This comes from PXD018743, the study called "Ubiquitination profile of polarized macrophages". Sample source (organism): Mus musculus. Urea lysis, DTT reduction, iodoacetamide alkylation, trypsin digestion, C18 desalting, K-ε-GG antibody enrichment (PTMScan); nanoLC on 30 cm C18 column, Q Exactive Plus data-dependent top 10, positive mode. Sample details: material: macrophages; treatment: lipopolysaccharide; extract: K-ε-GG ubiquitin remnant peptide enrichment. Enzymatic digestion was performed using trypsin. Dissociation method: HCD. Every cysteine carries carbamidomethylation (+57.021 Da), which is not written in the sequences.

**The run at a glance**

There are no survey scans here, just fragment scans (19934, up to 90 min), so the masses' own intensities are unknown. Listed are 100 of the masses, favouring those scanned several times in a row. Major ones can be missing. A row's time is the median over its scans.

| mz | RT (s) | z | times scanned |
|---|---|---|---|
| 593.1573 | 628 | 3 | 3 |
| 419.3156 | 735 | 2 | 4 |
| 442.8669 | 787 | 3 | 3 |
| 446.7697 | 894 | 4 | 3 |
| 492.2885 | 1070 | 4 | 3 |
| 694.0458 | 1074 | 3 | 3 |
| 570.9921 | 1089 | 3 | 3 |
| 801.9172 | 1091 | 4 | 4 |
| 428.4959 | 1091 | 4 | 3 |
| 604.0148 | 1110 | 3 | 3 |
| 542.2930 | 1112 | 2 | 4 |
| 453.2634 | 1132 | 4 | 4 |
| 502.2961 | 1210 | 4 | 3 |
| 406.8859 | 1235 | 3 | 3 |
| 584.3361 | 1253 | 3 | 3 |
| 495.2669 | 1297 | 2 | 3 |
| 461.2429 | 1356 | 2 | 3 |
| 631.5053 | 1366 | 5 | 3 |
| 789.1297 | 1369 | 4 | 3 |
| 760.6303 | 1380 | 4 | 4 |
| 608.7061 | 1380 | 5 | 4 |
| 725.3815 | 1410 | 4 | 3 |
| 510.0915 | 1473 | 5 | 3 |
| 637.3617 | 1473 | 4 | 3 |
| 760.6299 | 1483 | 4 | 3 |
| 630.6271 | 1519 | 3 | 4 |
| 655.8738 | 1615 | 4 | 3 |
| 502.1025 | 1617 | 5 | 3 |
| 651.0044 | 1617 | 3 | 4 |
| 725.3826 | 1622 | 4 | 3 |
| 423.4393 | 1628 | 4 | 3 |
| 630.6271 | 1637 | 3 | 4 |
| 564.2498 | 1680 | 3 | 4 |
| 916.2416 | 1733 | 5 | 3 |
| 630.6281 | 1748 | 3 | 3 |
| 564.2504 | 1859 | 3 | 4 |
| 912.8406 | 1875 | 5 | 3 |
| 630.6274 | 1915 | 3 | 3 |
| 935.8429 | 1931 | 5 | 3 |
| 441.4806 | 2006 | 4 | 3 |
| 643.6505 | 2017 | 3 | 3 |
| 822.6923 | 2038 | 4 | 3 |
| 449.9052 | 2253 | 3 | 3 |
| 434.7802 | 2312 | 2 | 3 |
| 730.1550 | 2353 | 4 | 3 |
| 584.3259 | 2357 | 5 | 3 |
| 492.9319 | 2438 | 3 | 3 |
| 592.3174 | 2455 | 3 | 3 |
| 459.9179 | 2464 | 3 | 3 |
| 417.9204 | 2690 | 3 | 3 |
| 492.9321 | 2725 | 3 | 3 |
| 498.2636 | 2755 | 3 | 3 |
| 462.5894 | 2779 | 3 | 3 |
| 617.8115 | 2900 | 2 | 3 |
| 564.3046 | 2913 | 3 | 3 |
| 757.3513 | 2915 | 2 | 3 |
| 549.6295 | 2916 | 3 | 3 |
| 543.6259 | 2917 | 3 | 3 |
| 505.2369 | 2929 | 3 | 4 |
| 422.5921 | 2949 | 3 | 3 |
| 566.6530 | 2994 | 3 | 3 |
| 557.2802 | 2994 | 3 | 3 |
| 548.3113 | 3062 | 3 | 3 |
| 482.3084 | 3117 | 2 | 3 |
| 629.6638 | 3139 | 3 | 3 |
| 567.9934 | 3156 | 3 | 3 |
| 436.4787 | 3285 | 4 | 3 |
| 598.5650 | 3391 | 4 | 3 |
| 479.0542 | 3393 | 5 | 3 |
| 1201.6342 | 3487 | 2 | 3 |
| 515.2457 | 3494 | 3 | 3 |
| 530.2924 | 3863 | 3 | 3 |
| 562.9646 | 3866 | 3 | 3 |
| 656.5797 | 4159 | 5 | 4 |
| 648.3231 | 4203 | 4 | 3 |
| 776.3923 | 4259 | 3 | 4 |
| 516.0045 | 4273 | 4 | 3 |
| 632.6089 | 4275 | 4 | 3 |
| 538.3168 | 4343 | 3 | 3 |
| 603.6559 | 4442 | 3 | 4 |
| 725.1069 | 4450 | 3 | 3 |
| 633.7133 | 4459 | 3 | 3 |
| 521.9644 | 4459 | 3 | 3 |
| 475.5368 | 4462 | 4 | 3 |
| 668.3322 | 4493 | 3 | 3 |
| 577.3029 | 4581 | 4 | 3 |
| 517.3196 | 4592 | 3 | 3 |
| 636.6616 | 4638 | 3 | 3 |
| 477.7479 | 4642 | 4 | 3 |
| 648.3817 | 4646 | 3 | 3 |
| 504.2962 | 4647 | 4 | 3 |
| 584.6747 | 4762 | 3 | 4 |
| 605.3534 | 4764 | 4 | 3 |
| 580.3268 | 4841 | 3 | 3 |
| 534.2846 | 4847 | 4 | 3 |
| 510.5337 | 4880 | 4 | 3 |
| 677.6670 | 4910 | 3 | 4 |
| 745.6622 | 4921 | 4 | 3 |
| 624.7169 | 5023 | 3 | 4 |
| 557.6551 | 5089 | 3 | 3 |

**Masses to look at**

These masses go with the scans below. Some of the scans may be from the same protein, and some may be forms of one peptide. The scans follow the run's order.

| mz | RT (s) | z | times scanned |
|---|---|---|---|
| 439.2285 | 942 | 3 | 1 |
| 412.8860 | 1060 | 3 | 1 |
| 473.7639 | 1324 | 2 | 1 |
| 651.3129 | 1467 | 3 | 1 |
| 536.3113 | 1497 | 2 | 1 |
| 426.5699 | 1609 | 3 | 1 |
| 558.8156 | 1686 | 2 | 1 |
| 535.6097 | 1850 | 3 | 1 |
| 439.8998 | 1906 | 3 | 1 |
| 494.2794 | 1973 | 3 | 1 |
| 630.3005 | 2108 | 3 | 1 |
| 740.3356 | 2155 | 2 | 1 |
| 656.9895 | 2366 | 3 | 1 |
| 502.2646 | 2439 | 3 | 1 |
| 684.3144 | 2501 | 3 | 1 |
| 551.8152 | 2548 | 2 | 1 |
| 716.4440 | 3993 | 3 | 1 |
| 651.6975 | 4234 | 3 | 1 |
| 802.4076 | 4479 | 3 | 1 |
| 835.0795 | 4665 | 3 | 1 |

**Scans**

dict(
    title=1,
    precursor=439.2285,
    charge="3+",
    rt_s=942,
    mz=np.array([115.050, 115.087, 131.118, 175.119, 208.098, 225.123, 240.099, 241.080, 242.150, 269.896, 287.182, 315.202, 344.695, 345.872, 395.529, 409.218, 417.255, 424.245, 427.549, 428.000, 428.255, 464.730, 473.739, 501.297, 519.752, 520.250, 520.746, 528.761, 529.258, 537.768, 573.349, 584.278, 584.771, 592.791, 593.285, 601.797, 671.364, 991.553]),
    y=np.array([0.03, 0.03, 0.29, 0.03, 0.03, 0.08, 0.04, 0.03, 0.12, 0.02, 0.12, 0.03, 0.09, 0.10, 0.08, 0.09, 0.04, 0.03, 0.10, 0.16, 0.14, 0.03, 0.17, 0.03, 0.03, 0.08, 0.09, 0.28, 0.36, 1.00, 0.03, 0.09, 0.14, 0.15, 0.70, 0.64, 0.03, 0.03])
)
Matched peaks: y1 +R at 175.119, y2 +K[+114.0429] at 417.255, y3(2+) +R at 287.182, y4(2+) +D at 344.695, y5(2+) +E at 409.218, y6(2+) +E at 473.739, y7(2+) +Q at 537.768, y8(2+) +Q at 601.797, b2 +LQ at 242.150, y4-NH3 at 671.364, y6-H2O(2+) at 464.730, y7-H2O(2+) at 528.761, y7-NH3(2+) at 529.258, y8-H2O(2+) at 592.791, y8-NH3(2+) at 593.285, b2-NH3 at 225.123
Call: LQQEEDRK[+114.0429]R
Probability correct: 0.99
Other possibilities: none close

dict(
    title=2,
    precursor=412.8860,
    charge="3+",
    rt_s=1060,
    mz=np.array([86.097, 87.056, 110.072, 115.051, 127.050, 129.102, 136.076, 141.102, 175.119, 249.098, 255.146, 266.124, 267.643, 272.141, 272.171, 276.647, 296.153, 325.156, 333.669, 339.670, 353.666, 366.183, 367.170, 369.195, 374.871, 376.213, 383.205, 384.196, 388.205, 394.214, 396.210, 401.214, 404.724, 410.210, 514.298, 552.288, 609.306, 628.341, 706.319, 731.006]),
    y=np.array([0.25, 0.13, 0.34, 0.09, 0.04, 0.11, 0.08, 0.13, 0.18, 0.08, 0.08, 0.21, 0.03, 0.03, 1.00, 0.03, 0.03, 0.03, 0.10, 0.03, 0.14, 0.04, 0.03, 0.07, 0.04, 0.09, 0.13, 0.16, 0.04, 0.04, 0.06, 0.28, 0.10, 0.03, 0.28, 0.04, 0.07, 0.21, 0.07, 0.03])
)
Matched peaks: y1 +R at 175.119, y2 +P at 272.171, y3 +E at 401.214, y4 +L at 514.298, y5 +N at 628.341, b2 +HQ at 266.124, b3 +T at 367.170, b4 +K[+114.0429] at 609.306, y2-NH3 at 255.146, y3-H2O at 383.205, b2-NH3 at 249.098, b4-H2O(2+) at 296.153, b5-NH3(2+) at 353.666, b6-NH3(2+) at 410.210, Imm-L/I at 86.097, Imm-N at 87.056, Imm-H at 110.072
Call: HQTK[+114.0429]NLEPR
Probability correct: 0.99
Other possibilities: none close

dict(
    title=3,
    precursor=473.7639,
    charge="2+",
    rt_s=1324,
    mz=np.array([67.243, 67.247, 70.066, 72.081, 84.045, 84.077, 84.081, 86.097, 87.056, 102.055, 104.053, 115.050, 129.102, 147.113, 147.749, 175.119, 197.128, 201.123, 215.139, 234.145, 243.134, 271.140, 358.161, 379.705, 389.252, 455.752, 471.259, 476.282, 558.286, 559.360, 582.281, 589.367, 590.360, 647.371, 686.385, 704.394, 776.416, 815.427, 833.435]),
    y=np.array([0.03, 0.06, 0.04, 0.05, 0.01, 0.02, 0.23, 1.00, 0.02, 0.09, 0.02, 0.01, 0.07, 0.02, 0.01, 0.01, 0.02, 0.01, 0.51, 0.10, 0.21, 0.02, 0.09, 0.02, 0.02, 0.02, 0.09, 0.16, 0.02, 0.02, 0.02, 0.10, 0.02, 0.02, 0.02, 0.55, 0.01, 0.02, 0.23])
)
Matched peaks: y1 +K at 147.113, y2 +S at 234.145, y3 +K[+114.0429] at 476.282, y4 +L at 589.367, y5 +D at 704.394, y6 +E at 833.435, b2 +LE at 243.134, b3 +D at 358.161, y1-H2O at 129.102, y5-H2O at 686.385, y6-H2O at 815.427, a2 at 215.139, int(DLK[+114.0429]) at 471.259, int(DLK[+114.0429]S) at 558.286, Imm-E-H2O at 84.045, Imm-K-NH3 at 84.081, Imm-L/I at 86.097, Imm-E at 102.055
Call: LEDLK[+114.0429]SK
Probability correct: 0.95
Other possibilities: none close

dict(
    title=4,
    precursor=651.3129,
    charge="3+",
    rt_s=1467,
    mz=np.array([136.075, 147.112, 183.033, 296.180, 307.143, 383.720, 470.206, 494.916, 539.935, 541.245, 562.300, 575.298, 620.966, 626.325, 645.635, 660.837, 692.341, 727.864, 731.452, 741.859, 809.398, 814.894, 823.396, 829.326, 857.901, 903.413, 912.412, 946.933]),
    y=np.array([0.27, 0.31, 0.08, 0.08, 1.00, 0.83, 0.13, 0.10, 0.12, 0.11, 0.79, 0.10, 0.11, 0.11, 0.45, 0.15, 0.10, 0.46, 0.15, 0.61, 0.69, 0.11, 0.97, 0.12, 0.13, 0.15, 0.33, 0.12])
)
Matched peaks: y1 +K at 147.112, y2 +C at 307.143, y3 +Y at 470.206, y4 +A at 541.245, y6 +QC at 829.326, b6(2+) at 383.720, b8(2+) +K[+114.0429]D at 562.300, b9(2+) +Q at 626.325, b11(2+) +CA at 741.859, b12(2+) +Y at 823.396, b13(2+) +C at 903.413, b2-NH3 at 296.180, b12-NH3(2+) at 814.894, prec-NH3(3+) at 645.635, Imm-Y at 136.075
Call: RRPQLDK[+114.0429]DQCAYCK
Probability correct: 0.99
Other possibilities: none close

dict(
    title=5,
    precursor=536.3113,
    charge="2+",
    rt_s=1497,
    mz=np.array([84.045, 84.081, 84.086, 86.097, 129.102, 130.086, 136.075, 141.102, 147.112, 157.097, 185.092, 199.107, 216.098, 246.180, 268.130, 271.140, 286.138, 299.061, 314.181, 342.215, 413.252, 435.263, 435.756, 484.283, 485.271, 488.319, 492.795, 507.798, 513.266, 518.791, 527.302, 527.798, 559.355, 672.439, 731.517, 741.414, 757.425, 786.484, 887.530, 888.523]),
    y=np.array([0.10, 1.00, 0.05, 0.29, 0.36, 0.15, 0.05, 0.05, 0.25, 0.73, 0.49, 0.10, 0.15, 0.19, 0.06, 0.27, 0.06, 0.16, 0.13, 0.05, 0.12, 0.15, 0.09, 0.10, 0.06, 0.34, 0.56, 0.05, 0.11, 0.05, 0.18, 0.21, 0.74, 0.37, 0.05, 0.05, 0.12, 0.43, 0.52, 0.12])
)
Matched peaks: y1 +K at 147.112, y2 +V at 246.180, y3 +K[+114.0429] at 488.319, y4 +A at 559.355, y5 +L at 672.439, y6 +N at 786.484, y7 +T at 887.530, y8(2+) +P at 492.795, b2 +SP at 185.092, b3 +T at 286.138, b5 +NL at 513.266, y1-H2O at 129.102, y1-NH3 at 130.086, y7-H2O(2+) at 435.263, y7-NH3(2+) at 435.756, y8-NH3(2+) at 484.283, b3-H2O at 268.130, a2 at 157.097, a5 at 485.271, prec-H2O(2+) at 527.302, prec-NH3(2+) at 527.798, int(PT) at 199.107, int(TN) at 216.098, int(AK[+114.0429]) at 314.181, int(K[+114.0429]V) at 342.215, int(AK[+114.0429]V) at 413.252, Imm-K-NH3 at 84.081, Imm-L/I at 86.097
Call: SPTNLAK[+114.0429]VK
Probability correct: 0.99
Other possibilities: none close

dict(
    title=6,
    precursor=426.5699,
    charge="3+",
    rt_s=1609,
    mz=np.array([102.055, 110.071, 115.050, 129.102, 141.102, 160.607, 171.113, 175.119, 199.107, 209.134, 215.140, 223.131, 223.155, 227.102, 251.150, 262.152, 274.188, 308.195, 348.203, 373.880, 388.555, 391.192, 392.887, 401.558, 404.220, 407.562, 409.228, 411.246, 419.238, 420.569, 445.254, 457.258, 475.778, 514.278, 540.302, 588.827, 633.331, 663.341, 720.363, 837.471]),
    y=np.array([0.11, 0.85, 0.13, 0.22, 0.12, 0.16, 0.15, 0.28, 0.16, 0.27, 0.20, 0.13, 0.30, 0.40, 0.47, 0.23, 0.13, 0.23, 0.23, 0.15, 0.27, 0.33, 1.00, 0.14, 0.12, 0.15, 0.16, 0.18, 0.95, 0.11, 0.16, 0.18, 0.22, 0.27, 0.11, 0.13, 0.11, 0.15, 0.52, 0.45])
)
Matched peaks: y1 +R at 175.119, y2 +V at 274.188, y3 +H at 411.246, y6 +PSK[+114.0429] at 837.471, y6(2+) at 419.238, y7(2+) +I at 475.778, y8(2+) +E at 540.302, y9(2+) +P at 588.827, y9(3+) at 392.887, b2 +TP at 199.107, a2 at 171.113, prec-H2O(3+) at 420.569, Imm-E at 102.055, Imm-H at 110.071
Call: TPEIPSK[+114.0429]HVR
Probability correct: 0.99
Other possibilities: none close

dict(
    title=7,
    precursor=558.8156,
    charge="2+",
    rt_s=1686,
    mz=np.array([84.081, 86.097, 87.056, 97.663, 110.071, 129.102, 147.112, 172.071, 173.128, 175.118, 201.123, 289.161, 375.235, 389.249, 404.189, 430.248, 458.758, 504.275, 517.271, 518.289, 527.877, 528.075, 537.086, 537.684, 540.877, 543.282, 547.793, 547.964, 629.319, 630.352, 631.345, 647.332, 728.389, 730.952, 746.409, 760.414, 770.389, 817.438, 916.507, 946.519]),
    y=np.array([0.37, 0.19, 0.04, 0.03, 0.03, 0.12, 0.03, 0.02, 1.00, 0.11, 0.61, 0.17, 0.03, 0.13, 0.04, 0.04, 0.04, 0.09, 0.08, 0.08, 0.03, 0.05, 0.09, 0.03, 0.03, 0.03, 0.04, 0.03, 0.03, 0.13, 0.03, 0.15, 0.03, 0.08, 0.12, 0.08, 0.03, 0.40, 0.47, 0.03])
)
Matched peaks: y1 +K at 147.112, y2 +K[+114.0429] at 389.249, y3 +E at 518.289, y4 +E at 647.332, y5 +I at 760.414, y6 +G at 817.438, y7 +V at 916.507, y7(2+) at 458.758, b2 +TV at 201.123, y1-H2O at 129.102, y4-H2O at 629.319, a2 at 173.128, Imm-K-NH3 at 84.081, Imm-L/I at 86.097
Call: TVVGIEEK[+114.0429]K
Probability correct: 0.99
Other possibilities: none close

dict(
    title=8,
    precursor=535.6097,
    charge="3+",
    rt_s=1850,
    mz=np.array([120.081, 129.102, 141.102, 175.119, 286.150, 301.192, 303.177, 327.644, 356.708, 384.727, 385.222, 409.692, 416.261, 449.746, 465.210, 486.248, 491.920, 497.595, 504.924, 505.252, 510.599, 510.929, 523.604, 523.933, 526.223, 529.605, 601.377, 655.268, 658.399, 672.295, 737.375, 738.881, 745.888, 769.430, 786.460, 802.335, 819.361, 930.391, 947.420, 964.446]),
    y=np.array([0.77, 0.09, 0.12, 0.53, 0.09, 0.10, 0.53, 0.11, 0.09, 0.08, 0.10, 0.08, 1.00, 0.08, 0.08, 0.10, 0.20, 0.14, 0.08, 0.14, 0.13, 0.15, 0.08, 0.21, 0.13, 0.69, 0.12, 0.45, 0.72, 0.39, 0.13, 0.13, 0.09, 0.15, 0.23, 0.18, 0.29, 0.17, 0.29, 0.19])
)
Matched peaks: y1 +R at 175.119, y2 +Q at 303.177, y3 +L at 416.261, y4 +K[+114.0429] at 658.399, y5 +Q at 786.460, y10(2+) at 738.881, b5 at 672.295, b6 +F at 819.361, b7 +Q at 947.420, y2-NH3 at 286.150, y5-NH3 at 769.430, y5-NH3(2+) at 385.222, b4-NH3 at 526.223, b5-NH3 at 655.268, b5-H2O(2+) at 327.644, b6-NH3 at 802.335, b7-NH3 at 930.391, b7-H2O(2+) at 465.210, prec-H2O(3+) at 529.605, Imm-F at 120.081
Call: QEREEFQK[+114.0429]LQR
Probability correct: 0.99
Other possibilities: none close

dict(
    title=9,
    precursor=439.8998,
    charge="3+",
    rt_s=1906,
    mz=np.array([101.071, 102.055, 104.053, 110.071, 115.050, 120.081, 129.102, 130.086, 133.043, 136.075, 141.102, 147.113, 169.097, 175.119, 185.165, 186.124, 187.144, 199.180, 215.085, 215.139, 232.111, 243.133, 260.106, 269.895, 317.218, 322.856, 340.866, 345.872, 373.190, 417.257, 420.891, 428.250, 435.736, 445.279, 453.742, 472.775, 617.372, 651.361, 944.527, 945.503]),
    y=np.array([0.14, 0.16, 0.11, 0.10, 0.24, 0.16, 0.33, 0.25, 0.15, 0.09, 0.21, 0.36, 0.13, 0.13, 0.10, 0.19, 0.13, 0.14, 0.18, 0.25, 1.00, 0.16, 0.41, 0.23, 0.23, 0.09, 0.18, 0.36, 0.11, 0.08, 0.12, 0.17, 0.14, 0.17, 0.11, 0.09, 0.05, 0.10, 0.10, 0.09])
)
Matched peaks: y1 +K at 147.113, y3 +GL at 317.218, y4 +Q at 445.279, y7 +EEK[+114.0429] at 945.503, b2 +CV at 260.106, b3 +I at 373.190, y1-H2O at 129.102, y1-NH3 at 130.086, y4-NH3 at 428.250, a1 at 133.043, a2 at 232.111, Imm-Q at 101.071, Imm-E at 102.055
Call: CVIEEK[+114.0429]QGLK
Probability correct: 0.99
Other possibilities: none close

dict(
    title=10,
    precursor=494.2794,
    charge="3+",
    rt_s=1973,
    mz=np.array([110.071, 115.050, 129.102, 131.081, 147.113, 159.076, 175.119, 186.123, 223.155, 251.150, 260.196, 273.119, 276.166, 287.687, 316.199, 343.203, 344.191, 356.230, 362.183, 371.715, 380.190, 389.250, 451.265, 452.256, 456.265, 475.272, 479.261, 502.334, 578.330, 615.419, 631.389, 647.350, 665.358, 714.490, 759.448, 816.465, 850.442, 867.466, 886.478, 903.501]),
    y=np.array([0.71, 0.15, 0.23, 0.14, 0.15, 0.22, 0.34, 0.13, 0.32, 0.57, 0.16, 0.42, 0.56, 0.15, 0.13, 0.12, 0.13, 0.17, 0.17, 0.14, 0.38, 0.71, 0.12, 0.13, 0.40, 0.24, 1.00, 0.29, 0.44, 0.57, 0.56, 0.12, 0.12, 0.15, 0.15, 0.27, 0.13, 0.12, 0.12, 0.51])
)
Matched peaks: y1 +R at 175.119, y2 +T at 276.166, y3 +L at 389.250, y4 +K[+114.0429] at 631.389, y4(2+) at 316.199, y5 +Q at 759.448, y6 +G at 816.465, y7 +S at 903.501, y7(2+) at 452.256, b2 +HL at 251.150, b3 +E at 380.190, b4 +V at 479.261, b5 +V at 578.330, b6 +S at 665.358, b8 +GQ at 850.442, y3-H2O(2+) at 186.123, y5-NH3(2+) at 371.715, y7-NH3 at 886.478, b3-H2O at 362.183, b6-H2O at 647.350, a2 at 223.155, a4 at 451.265, int(SGQ) at 273.119, int(K[+114.0429]L) at 356.230, Imm-H at 110.071
Call: HLEVVSGQK[+114.0429]LTR
Probability correct: 0.99
Other possibilities: none close

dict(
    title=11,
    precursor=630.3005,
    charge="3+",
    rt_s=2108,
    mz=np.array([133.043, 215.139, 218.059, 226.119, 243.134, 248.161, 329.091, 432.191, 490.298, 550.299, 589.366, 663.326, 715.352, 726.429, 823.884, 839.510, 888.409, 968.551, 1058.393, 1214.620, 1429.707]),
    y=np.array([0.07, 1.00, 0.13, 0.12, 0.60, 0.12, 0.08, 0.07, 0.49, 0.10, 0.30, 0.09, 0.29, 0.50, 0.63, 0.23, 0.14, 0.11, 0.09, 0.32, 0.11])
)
Matched peaks: y2 +TK at 248.161, y3 +K[+114.0429] at 490.298, y4 +V at 589.366, y5 +H at 726.429, y6 +I at 839.510, y7 +E at 968.551, y8(2+) +M at 550.299, y9 +D at 1214.620, y11 +SQ at 1429.707, y11(2+) at 715.352, y13(2+) +GC at 823.884, y14(2+) +E at 888.409, b2 +IE at 243.134, y10-NH3(2+) at 663.326, a2 at 215.139, int(GC) at 218.059, Imm-C(cam) at 133.043
Call: IEGCSQDMEIHVK[+114.0429]TK
Probability correct: 0.99
Other possibilities: none close

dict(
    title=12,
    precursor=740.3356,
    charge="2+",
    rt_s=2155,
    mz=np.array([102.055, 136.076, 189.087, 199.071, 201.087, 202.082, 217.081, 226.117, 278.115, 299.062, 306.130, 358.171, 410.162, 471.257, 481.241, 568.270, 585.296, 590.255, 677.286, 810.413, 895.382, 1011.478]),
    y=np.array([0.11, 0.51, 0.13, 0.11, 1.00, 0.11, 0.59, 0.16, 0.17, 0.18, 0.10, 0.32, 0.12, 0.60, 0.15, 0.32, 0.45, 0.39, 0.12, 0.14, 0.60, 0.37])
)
Matched peaks: y3 +SEA at 306.130, y8 at 895.382, b2 +DK[+114.0429] at 358.171, b3 +L at 471.257, b4 +N at 585.296, b6 +PQ at 810.413, b8 +SN at 1011.478, y2-H2O at 201.087, b4-NH3 at 568.270, int(SE-CO) at 189.087, int(SE-H2O) at 199.071, int(SN) at 202.082, int(SE) at 217.081, int(PQ) at 226.117, int(NY) at 278.115, int(PQSNY) at 590.255, int(PQSNYS) at 677.286, Imm-E at 102.055, Imm-Y at 136.076
Call: DK[+114.0429]LNPQSNYSEA
Probability correct: 0.99
Other possibilities: none close

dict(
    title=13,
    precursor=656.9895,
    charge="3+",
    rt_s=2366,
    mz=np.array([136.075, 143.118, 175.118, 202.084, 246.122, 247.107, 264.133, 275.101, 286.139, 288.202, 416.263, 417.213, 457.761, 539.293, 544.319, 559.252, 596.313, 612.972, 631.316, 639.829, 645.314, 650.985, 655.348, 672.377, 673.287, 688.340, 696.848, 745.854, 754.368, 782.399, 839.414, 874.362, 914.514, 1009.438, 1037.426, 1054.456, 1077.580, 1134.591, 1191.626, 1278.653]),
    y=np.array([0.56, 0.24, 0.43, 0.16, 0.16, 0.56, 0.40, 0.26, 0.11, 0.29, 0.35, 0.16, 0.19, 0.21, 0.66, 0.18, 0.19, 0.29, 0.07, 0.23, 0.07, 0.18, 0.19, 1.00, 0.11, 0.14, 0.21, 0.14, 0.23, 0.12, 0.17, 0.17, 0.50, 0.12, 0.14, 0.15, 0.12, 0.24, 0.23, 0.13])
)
Matched peaks: y1 +R at 175.118, y2 +L at 288.202, y3 +Q at 416.263, y4 +Q at 544.319, y5 +Q at 672.377, y6 +K[+114.0429] at 914.514, y6(2+) at 457.761, y7 +Y at 1077.580, y7(2+) at 539.293, y8 +G at 1134.591, y9 +G at 1191.626, y9(2+) at 596.313, y10 +S at 1278.653, y10(2+) at 639.829, y11(2+) +N at 696.848, y12(2+) +D at 754.368, y14(2+) +GL at 839.414, y5-NH3 at 655.348, y10-NH3(2+) at 631.316, y11-NH3(2+) at 688.340, y12-NH3(2+) at 745.854, b2-NH3 at 275.101, b5-H2O at 559.252, b6-H2O at 673.287, b9-H2O at 874.362, b10-H2O at 1037.426, a2 at 264.133, prec-H2O(3+) at 650.985, int(GLD) at 286.139, Imm-Y at 136.075
Call: QYGLDNSGGYK[+114.0429]QQQLR
Probability correct: 0.99
Other possibilities: none close

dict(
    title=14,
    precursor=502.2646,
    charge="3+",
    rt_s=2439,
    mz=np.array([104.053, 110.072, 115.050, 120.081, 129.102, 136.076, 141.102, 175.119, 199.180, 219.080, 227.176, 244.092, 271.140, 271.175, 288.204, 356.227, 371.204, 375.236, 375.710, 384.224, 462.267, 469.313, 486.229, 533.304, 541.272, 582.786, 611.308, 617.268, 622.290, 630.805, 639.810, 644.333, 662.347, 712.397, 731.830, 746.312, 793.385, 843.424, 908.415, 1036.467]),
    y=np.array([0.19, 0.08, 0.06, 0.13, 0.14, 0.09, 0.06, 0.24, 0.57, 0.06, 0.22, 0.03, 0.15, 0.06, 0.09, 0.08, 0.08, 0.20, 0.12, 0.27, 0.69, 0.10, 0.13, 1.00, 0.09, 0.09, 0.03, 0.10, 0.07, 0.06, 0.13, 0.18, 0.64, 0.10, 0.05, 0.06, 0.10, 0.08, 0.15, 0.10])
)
Matched peaks: y1 +R at 175.119, y2 +L at 288.204, y3 +S at 375.236, y4 +S at 462.267, y5 +A at 533.304, y6 +E at 662.347, y7 +M at 793.385, y8 +D at 908.415, y9 +Q at 1036.467, y10(2+) +K[+114.0429] at 639.810, b2 +LL at 227.176, b3 +K[+114.0429] at 469.313, b5 +QD at 712.397, y2-NH3 at 271.175, y6-H2O at 644.333, y10-H2O(2+) at 630.805, a2 at 199.180, int(QD) at 244.092, int(LK[+114.0429]) at 356.227, int(K[+114.0429]Q) at 371.204, int(K[+114.0429]QD) at 486.229, int(K[+114.0429]QDM) at 617.268, Imm-M at 104.053
Call: LLK[+114.0429]QDMEASSLR
Probability correct: 0.99
Other possibilities: none close

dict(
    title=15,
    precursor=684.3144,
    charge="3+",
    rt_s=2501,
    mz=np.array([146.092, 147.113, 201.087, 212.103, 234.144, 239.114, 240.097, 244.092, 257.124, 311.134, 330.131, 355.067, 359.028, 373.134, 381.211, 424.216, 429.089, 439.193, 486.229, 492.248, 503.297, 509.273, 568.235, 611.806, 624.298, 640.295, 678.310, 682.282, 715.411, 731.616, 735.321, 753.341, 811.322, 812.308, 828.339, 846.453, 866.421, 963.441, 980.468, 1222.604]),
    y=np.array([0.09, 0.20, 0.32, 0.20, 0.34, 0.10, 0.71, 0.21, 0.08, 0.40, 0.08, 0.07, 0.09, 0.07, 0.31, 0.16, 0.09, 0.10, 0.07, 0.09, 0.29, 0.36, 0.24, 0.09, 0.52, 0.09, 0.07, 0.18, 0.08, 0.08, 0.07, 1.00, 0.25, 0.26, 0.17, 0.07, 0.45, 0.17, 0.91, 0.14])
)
Matched peaks: y1 +K at 147.113, y2 +S at 234.144, y3 +F at 381.211, y4 +Q at 509.273, y5 +D at 624.298, y6 +E at 753.341, y7 +L at 866.421, y8 +N at 980.468, y9 +K[+114.0429] at 1222.604, y9(2+) at 611.806, b2 +QQ at 257.124, y4-NH3 at 492.248, y8-NH3 at 963.441, b2-H2O at 239.114, b2-NH3 at 240.097, b3-NH3 at 311.134, b4-H2O at 439.193, b5-H2O at 568.235, b6-H2O at 682.282, b7-H2O at 811.322, b7-NH3 at 812.308, prec-H2O(3+) at 678.310, int(AE) at 201.087, int(EN) at 244.092, int(AEE) at 330.131, int(EEN) at 373.134, int(NEK[+114.0429]) at 486.229
Call: QQAEENEK[+114.0429]NLEDQFSK
Probability correct: 0.99
Other possibilities: none close

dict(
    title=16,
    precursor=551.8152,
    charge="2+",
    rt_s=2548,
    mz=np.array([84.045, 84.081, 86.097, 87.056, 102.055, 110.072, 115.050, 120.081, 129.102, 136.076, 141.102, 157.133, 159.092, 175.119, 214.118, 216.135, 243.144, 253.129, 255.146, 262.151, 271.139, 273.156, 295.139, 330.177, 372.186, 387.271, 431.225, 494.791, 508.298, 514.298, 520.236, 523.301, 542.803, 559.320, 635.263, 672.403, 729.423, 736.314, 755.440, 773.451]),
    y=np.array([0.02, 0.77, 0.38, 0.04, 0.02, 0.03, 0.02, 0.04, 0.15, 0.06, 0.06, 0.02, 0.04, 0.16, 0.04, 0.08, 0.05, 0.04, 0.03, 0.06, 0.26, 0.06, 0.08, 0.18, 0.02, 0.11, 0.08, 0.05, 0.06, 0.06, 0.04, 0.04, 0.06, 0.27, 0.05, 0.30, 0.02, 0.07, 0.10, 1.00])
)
Matched peaks: y1 +R at 175.119, y3 +LV at 387.271, y5 +GD at 559.320, y6 +L at 672.403, y7 +T at 773.451, y8(2+) +K[+114.0429] at 508.298, b2 +SK[+114.0429] at 330.177, b3 +T at 431.225, y7-H2O at 755.440, int(K[+114.0429]TLG) at 514.298, Imm-L/I at 86.097
Call: SK[+114.0429]TLGDLVR
Probability correct: 0.99
Other possibilities: none close

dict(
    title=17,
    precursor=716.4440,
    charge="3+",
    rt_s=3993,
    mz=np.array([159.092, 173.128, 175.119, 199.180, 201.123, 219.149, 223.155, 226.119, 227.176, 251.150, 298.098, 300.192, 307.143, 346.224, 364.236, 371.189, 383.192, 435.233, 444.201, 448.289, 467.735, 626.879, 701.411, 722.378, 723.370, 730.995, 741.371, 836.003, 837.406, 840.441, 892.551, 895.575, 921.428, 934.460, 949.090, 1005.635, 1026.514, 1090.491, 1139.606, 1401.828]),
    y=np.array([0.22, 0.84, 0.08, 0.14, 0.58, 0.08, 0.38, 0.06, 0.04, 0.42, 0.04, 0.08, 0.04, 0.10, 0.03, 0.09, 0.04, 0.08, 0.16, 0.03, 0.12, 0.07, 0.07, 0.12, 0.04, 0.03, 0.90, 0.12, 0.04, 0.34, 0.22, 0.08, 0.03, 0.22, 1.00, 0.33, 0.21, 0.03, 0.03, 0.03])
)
Matched peaks: y1 +R at 175.119, y8 at 895.575, y8(2+) at 448.289, y14 at 1401.828, y14(2+) at 701.411, y16(2+) +LR at 836.003, y17(2+) +L at 892.551, y18(2+) +L at 949.090, y19(2+) +L at 1005.635, b2 +HL at 251.150, b3 +L at 364.236, b12(2+) at 626.879, b3-H2O at 346.224, a2 at 223.155
Call: HLLLLRPPGSPAPQLLVAVR
Probability correct: 0.90
Other possibilities: none close

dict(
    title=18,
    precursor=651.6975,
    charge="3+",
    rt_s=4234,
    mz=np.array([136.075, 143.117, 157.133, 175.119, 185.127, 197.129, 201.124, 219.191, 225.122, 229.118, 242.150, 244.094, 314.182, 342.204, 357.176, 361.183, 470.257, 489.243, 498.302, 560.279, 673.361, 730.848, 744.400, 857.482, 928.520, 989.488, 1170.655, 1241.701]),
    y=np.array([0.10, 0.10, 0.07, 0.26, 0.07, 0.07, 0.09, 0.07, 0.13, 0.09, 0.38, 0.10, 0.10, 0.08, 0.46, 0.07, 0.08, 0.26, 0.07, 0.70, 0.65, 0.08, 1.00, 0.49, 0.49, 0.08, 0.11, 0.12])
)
Matched peaks: y1 +R at 175.119, y3 +AD at 361.183, y4 +Q at 489.243, y5 +A at 560.279, y6 +L at 673.361, y7 +A at 744.400, y8 +L at 857.482, y9 +A at 928.520, y10 +K[+114.0429] at 1170.655, y11 +A at 1241.701, b2 +LQ at 242.150, b3 +D at 357.176, b4 +L at 470.257, b2-NH3 at 225.122, int(AL-CO) at 157.133, int(AL) at 185.127, int(DL-CO) at 201.124, int(DL) at 229.118, int(QD) at 244.094, int(AK[+114.0429]) at 314.182, int(DLL) at 342.204, int(AK[+114.0429]AL) at 498.302
Call: LQDLLEAK[+114.0429]ALALAQADR
Probability correct: 0.99
Other possibilities: none close

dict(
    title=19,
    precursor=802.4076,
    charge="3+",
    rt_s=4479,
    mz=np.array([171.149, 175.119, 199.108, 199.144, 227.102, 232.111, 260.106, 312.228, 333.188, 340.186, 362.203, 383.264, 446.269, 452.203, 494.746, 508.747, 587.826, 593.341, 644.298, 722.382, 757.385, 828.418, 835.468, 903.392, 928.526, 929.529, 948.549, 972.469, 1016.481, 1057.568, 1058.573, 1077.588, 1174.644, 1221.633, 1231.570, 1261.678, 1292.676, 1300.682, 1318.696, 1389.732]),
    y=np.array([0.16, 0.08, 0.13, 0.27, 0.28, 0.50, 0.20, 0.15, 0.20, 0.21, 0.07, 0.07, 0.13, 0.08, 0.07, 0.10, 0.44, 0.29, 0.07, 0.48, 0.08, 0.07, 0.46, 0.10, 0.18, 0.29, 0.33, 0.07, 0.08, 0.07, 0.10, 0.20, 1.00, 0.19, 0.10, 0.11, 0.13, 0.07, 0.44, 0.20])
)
Matched peaks: y1 +R at 175.119, y3 +GT at 333.188, y4 +L at 446.269, y5 +F at 593.341, y6 +E at 722.382, y7 +L at 835.468, y8 +L at 948.549, y9 +E at 1077.588, y10 +P at 1174.644, y10(2+) at 587.826, y11 +S at 1261.678, y12 +G at 1318.696, y13 +A at 1389.732, b2 +CV at 260.106, b7 at 903.392, b7(2+) at 452.203, b8 +L at 1016.481, b8(2+) at 508.747, b11 +AGS at 1231.570, y12-H2O at 1300.682, a2 at 232.111, int(PE-CO) at 199.108, int(PE) at 227.102, int(PEL) at 340.186
Call: CVSK[+114.0429]DAQLAGSPELLEFLGTR
Probability correct: 0.99
Other possibilities: none close

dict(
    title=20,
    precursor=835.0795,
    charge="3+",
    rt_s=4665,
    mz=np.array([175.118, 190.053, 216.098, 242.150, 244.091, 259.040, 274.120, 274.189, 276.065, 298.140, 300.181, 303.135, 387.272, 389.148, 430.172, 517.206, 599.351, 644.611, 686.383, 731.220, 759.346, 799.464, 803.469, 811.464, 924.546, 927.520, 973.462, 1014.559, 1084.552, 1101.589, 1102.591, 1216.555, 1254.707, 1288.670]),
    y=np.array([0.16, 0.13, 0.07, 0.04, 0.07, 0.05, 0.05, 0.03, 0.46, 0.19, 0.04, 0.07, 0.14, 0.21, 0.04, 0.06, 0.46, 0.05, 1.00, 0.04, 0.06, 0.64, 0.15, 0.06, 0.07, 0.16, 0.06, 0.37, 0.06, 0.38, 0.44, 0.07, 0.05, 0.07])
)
Matched peaks: y1 +R at 175.118, y2 +V at 274.189, y3 +L at 387.272, y5 +PD at 599.351, y5(2+) at 300.181, y6 +S at 686.383, y7 +I at 799.464, y8 +Q at 927.520, y9 +S at 1014.559, y10 +S at 1101.589, b2 +DC at 276.065, b3 +I at 389.148, b4 +Q at 517.206, b5 +K[+114.0429] at 759.346, b9 at 1216.555, y10-NH3 at 1084.552, int(SQ) at 216.098, int(IQ) at 242.150, int(NE) at 244.091, int(CI) at 274.120, int(NEW) at 430.172, y10 M+1 at 1102.591
Call: DCIQK[+114.0429]TLNEWSSQISPDLVR
Probability correct: 0.99
Other possibilities: none close

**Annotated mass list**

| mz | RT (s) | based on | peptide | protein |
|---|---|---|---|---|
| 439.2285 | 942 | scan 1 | LQQEEDRK[+114.0429]R | Zup1 |
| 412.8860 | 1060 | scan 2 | HQTK[+114.0429]NLEPR | gag-pro-pol |
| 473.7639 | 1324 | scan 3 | LEDLK[+114.0429]SK | gag-pro-pol (or a close relative) |
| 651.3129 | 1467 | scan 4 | RRPQLDK[+114.0429]DQCAYCK | gag-pro-pol |
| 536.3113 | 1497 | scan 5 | SPTNLAK[+114.0429]VK | gag-pro-pol |
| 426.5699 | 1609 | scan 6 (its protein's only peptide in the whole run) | TPEIPSK[+114.0429]HVR | Snx24 (rests on one peptide) |
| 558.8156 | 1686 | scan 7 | TVVGIEEK[+114.0429]K | Zup1 |
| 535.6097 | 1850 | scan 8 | QEREEFQK[+114.0429]LQR | Zup1 |
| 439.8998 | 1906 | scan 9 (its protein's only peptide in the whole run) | CVIEEK[+114.0429]QGLK | Pfas (rests on one peptide) |
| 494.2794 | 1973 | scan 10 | HLEVVSGQK[+114.0429]LTR | Cip2a |
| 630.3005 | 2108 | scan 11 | IEGCSQDMEIHVK[+114.0429]TK | Zup1 |
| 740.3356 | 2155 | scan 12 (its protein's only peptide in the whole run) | DK[+114.0429]LNPQSNYSEA | Nrp1 (rests on one peptide) |
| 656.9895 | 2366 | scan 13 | QYGLDNSGGYK[+114.0429]QQQLR | Zup1 |
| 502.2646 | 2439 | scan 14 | LLK[+114.0429]QDMEASSLR | Zup1 |
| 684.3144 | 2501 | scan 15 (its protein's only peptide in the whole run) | QQAEENEK[+114.0429]NLEDQFSK | Rftn1 (rests on one peptide) |
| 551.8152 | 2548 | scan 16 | SK[+114.0429]TLGDLVR | gag-pro-pol |
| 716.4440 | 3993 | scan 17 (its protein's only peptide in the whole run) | HLLLLRPPGSPAPQLLVAVR | Hps6 (rests on one peptide) |
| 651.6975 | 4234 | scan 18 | LQDLLEAK[+114.0429]ALALAQADR | Cip2a |
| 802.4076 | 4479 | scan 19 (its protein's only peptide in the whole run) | CVSK[+114.0429]DAQLAGSPELLEFLGTR | Hs1bp3 (rests on one peptide) |
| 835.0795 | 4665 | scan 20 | DCIQK[+114.0429]TLNEWSSQISPDLVR | Gclm |

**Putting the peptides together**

- Scans 1, 7, 8, 11, 13 and 14: 6 peptides of Zinc finger-containing ubiquitin peptidase 1 (Zup1, Q3T9Z9). These scans cover residues 161-175, 239-247, 254-280, 493-501 and 522-533 of its 577 residues.
- Scans 2, 3, 4, 5 and 16: 5 peptides of Gag-Pol polyprotein (gag-pro-pol, G4V4Z1). These scans cover residues 345-353, 410-423, 493-506 and 1666-1674 of its 1737 residues. 1 of the peptides could also come from a close relative.
- Scans 10 and 18: 2 peptides of Protein CIP2A (Cip2a, Q8BWY9). These scans cover residues 32-43 and 642-658 of its 907 residues.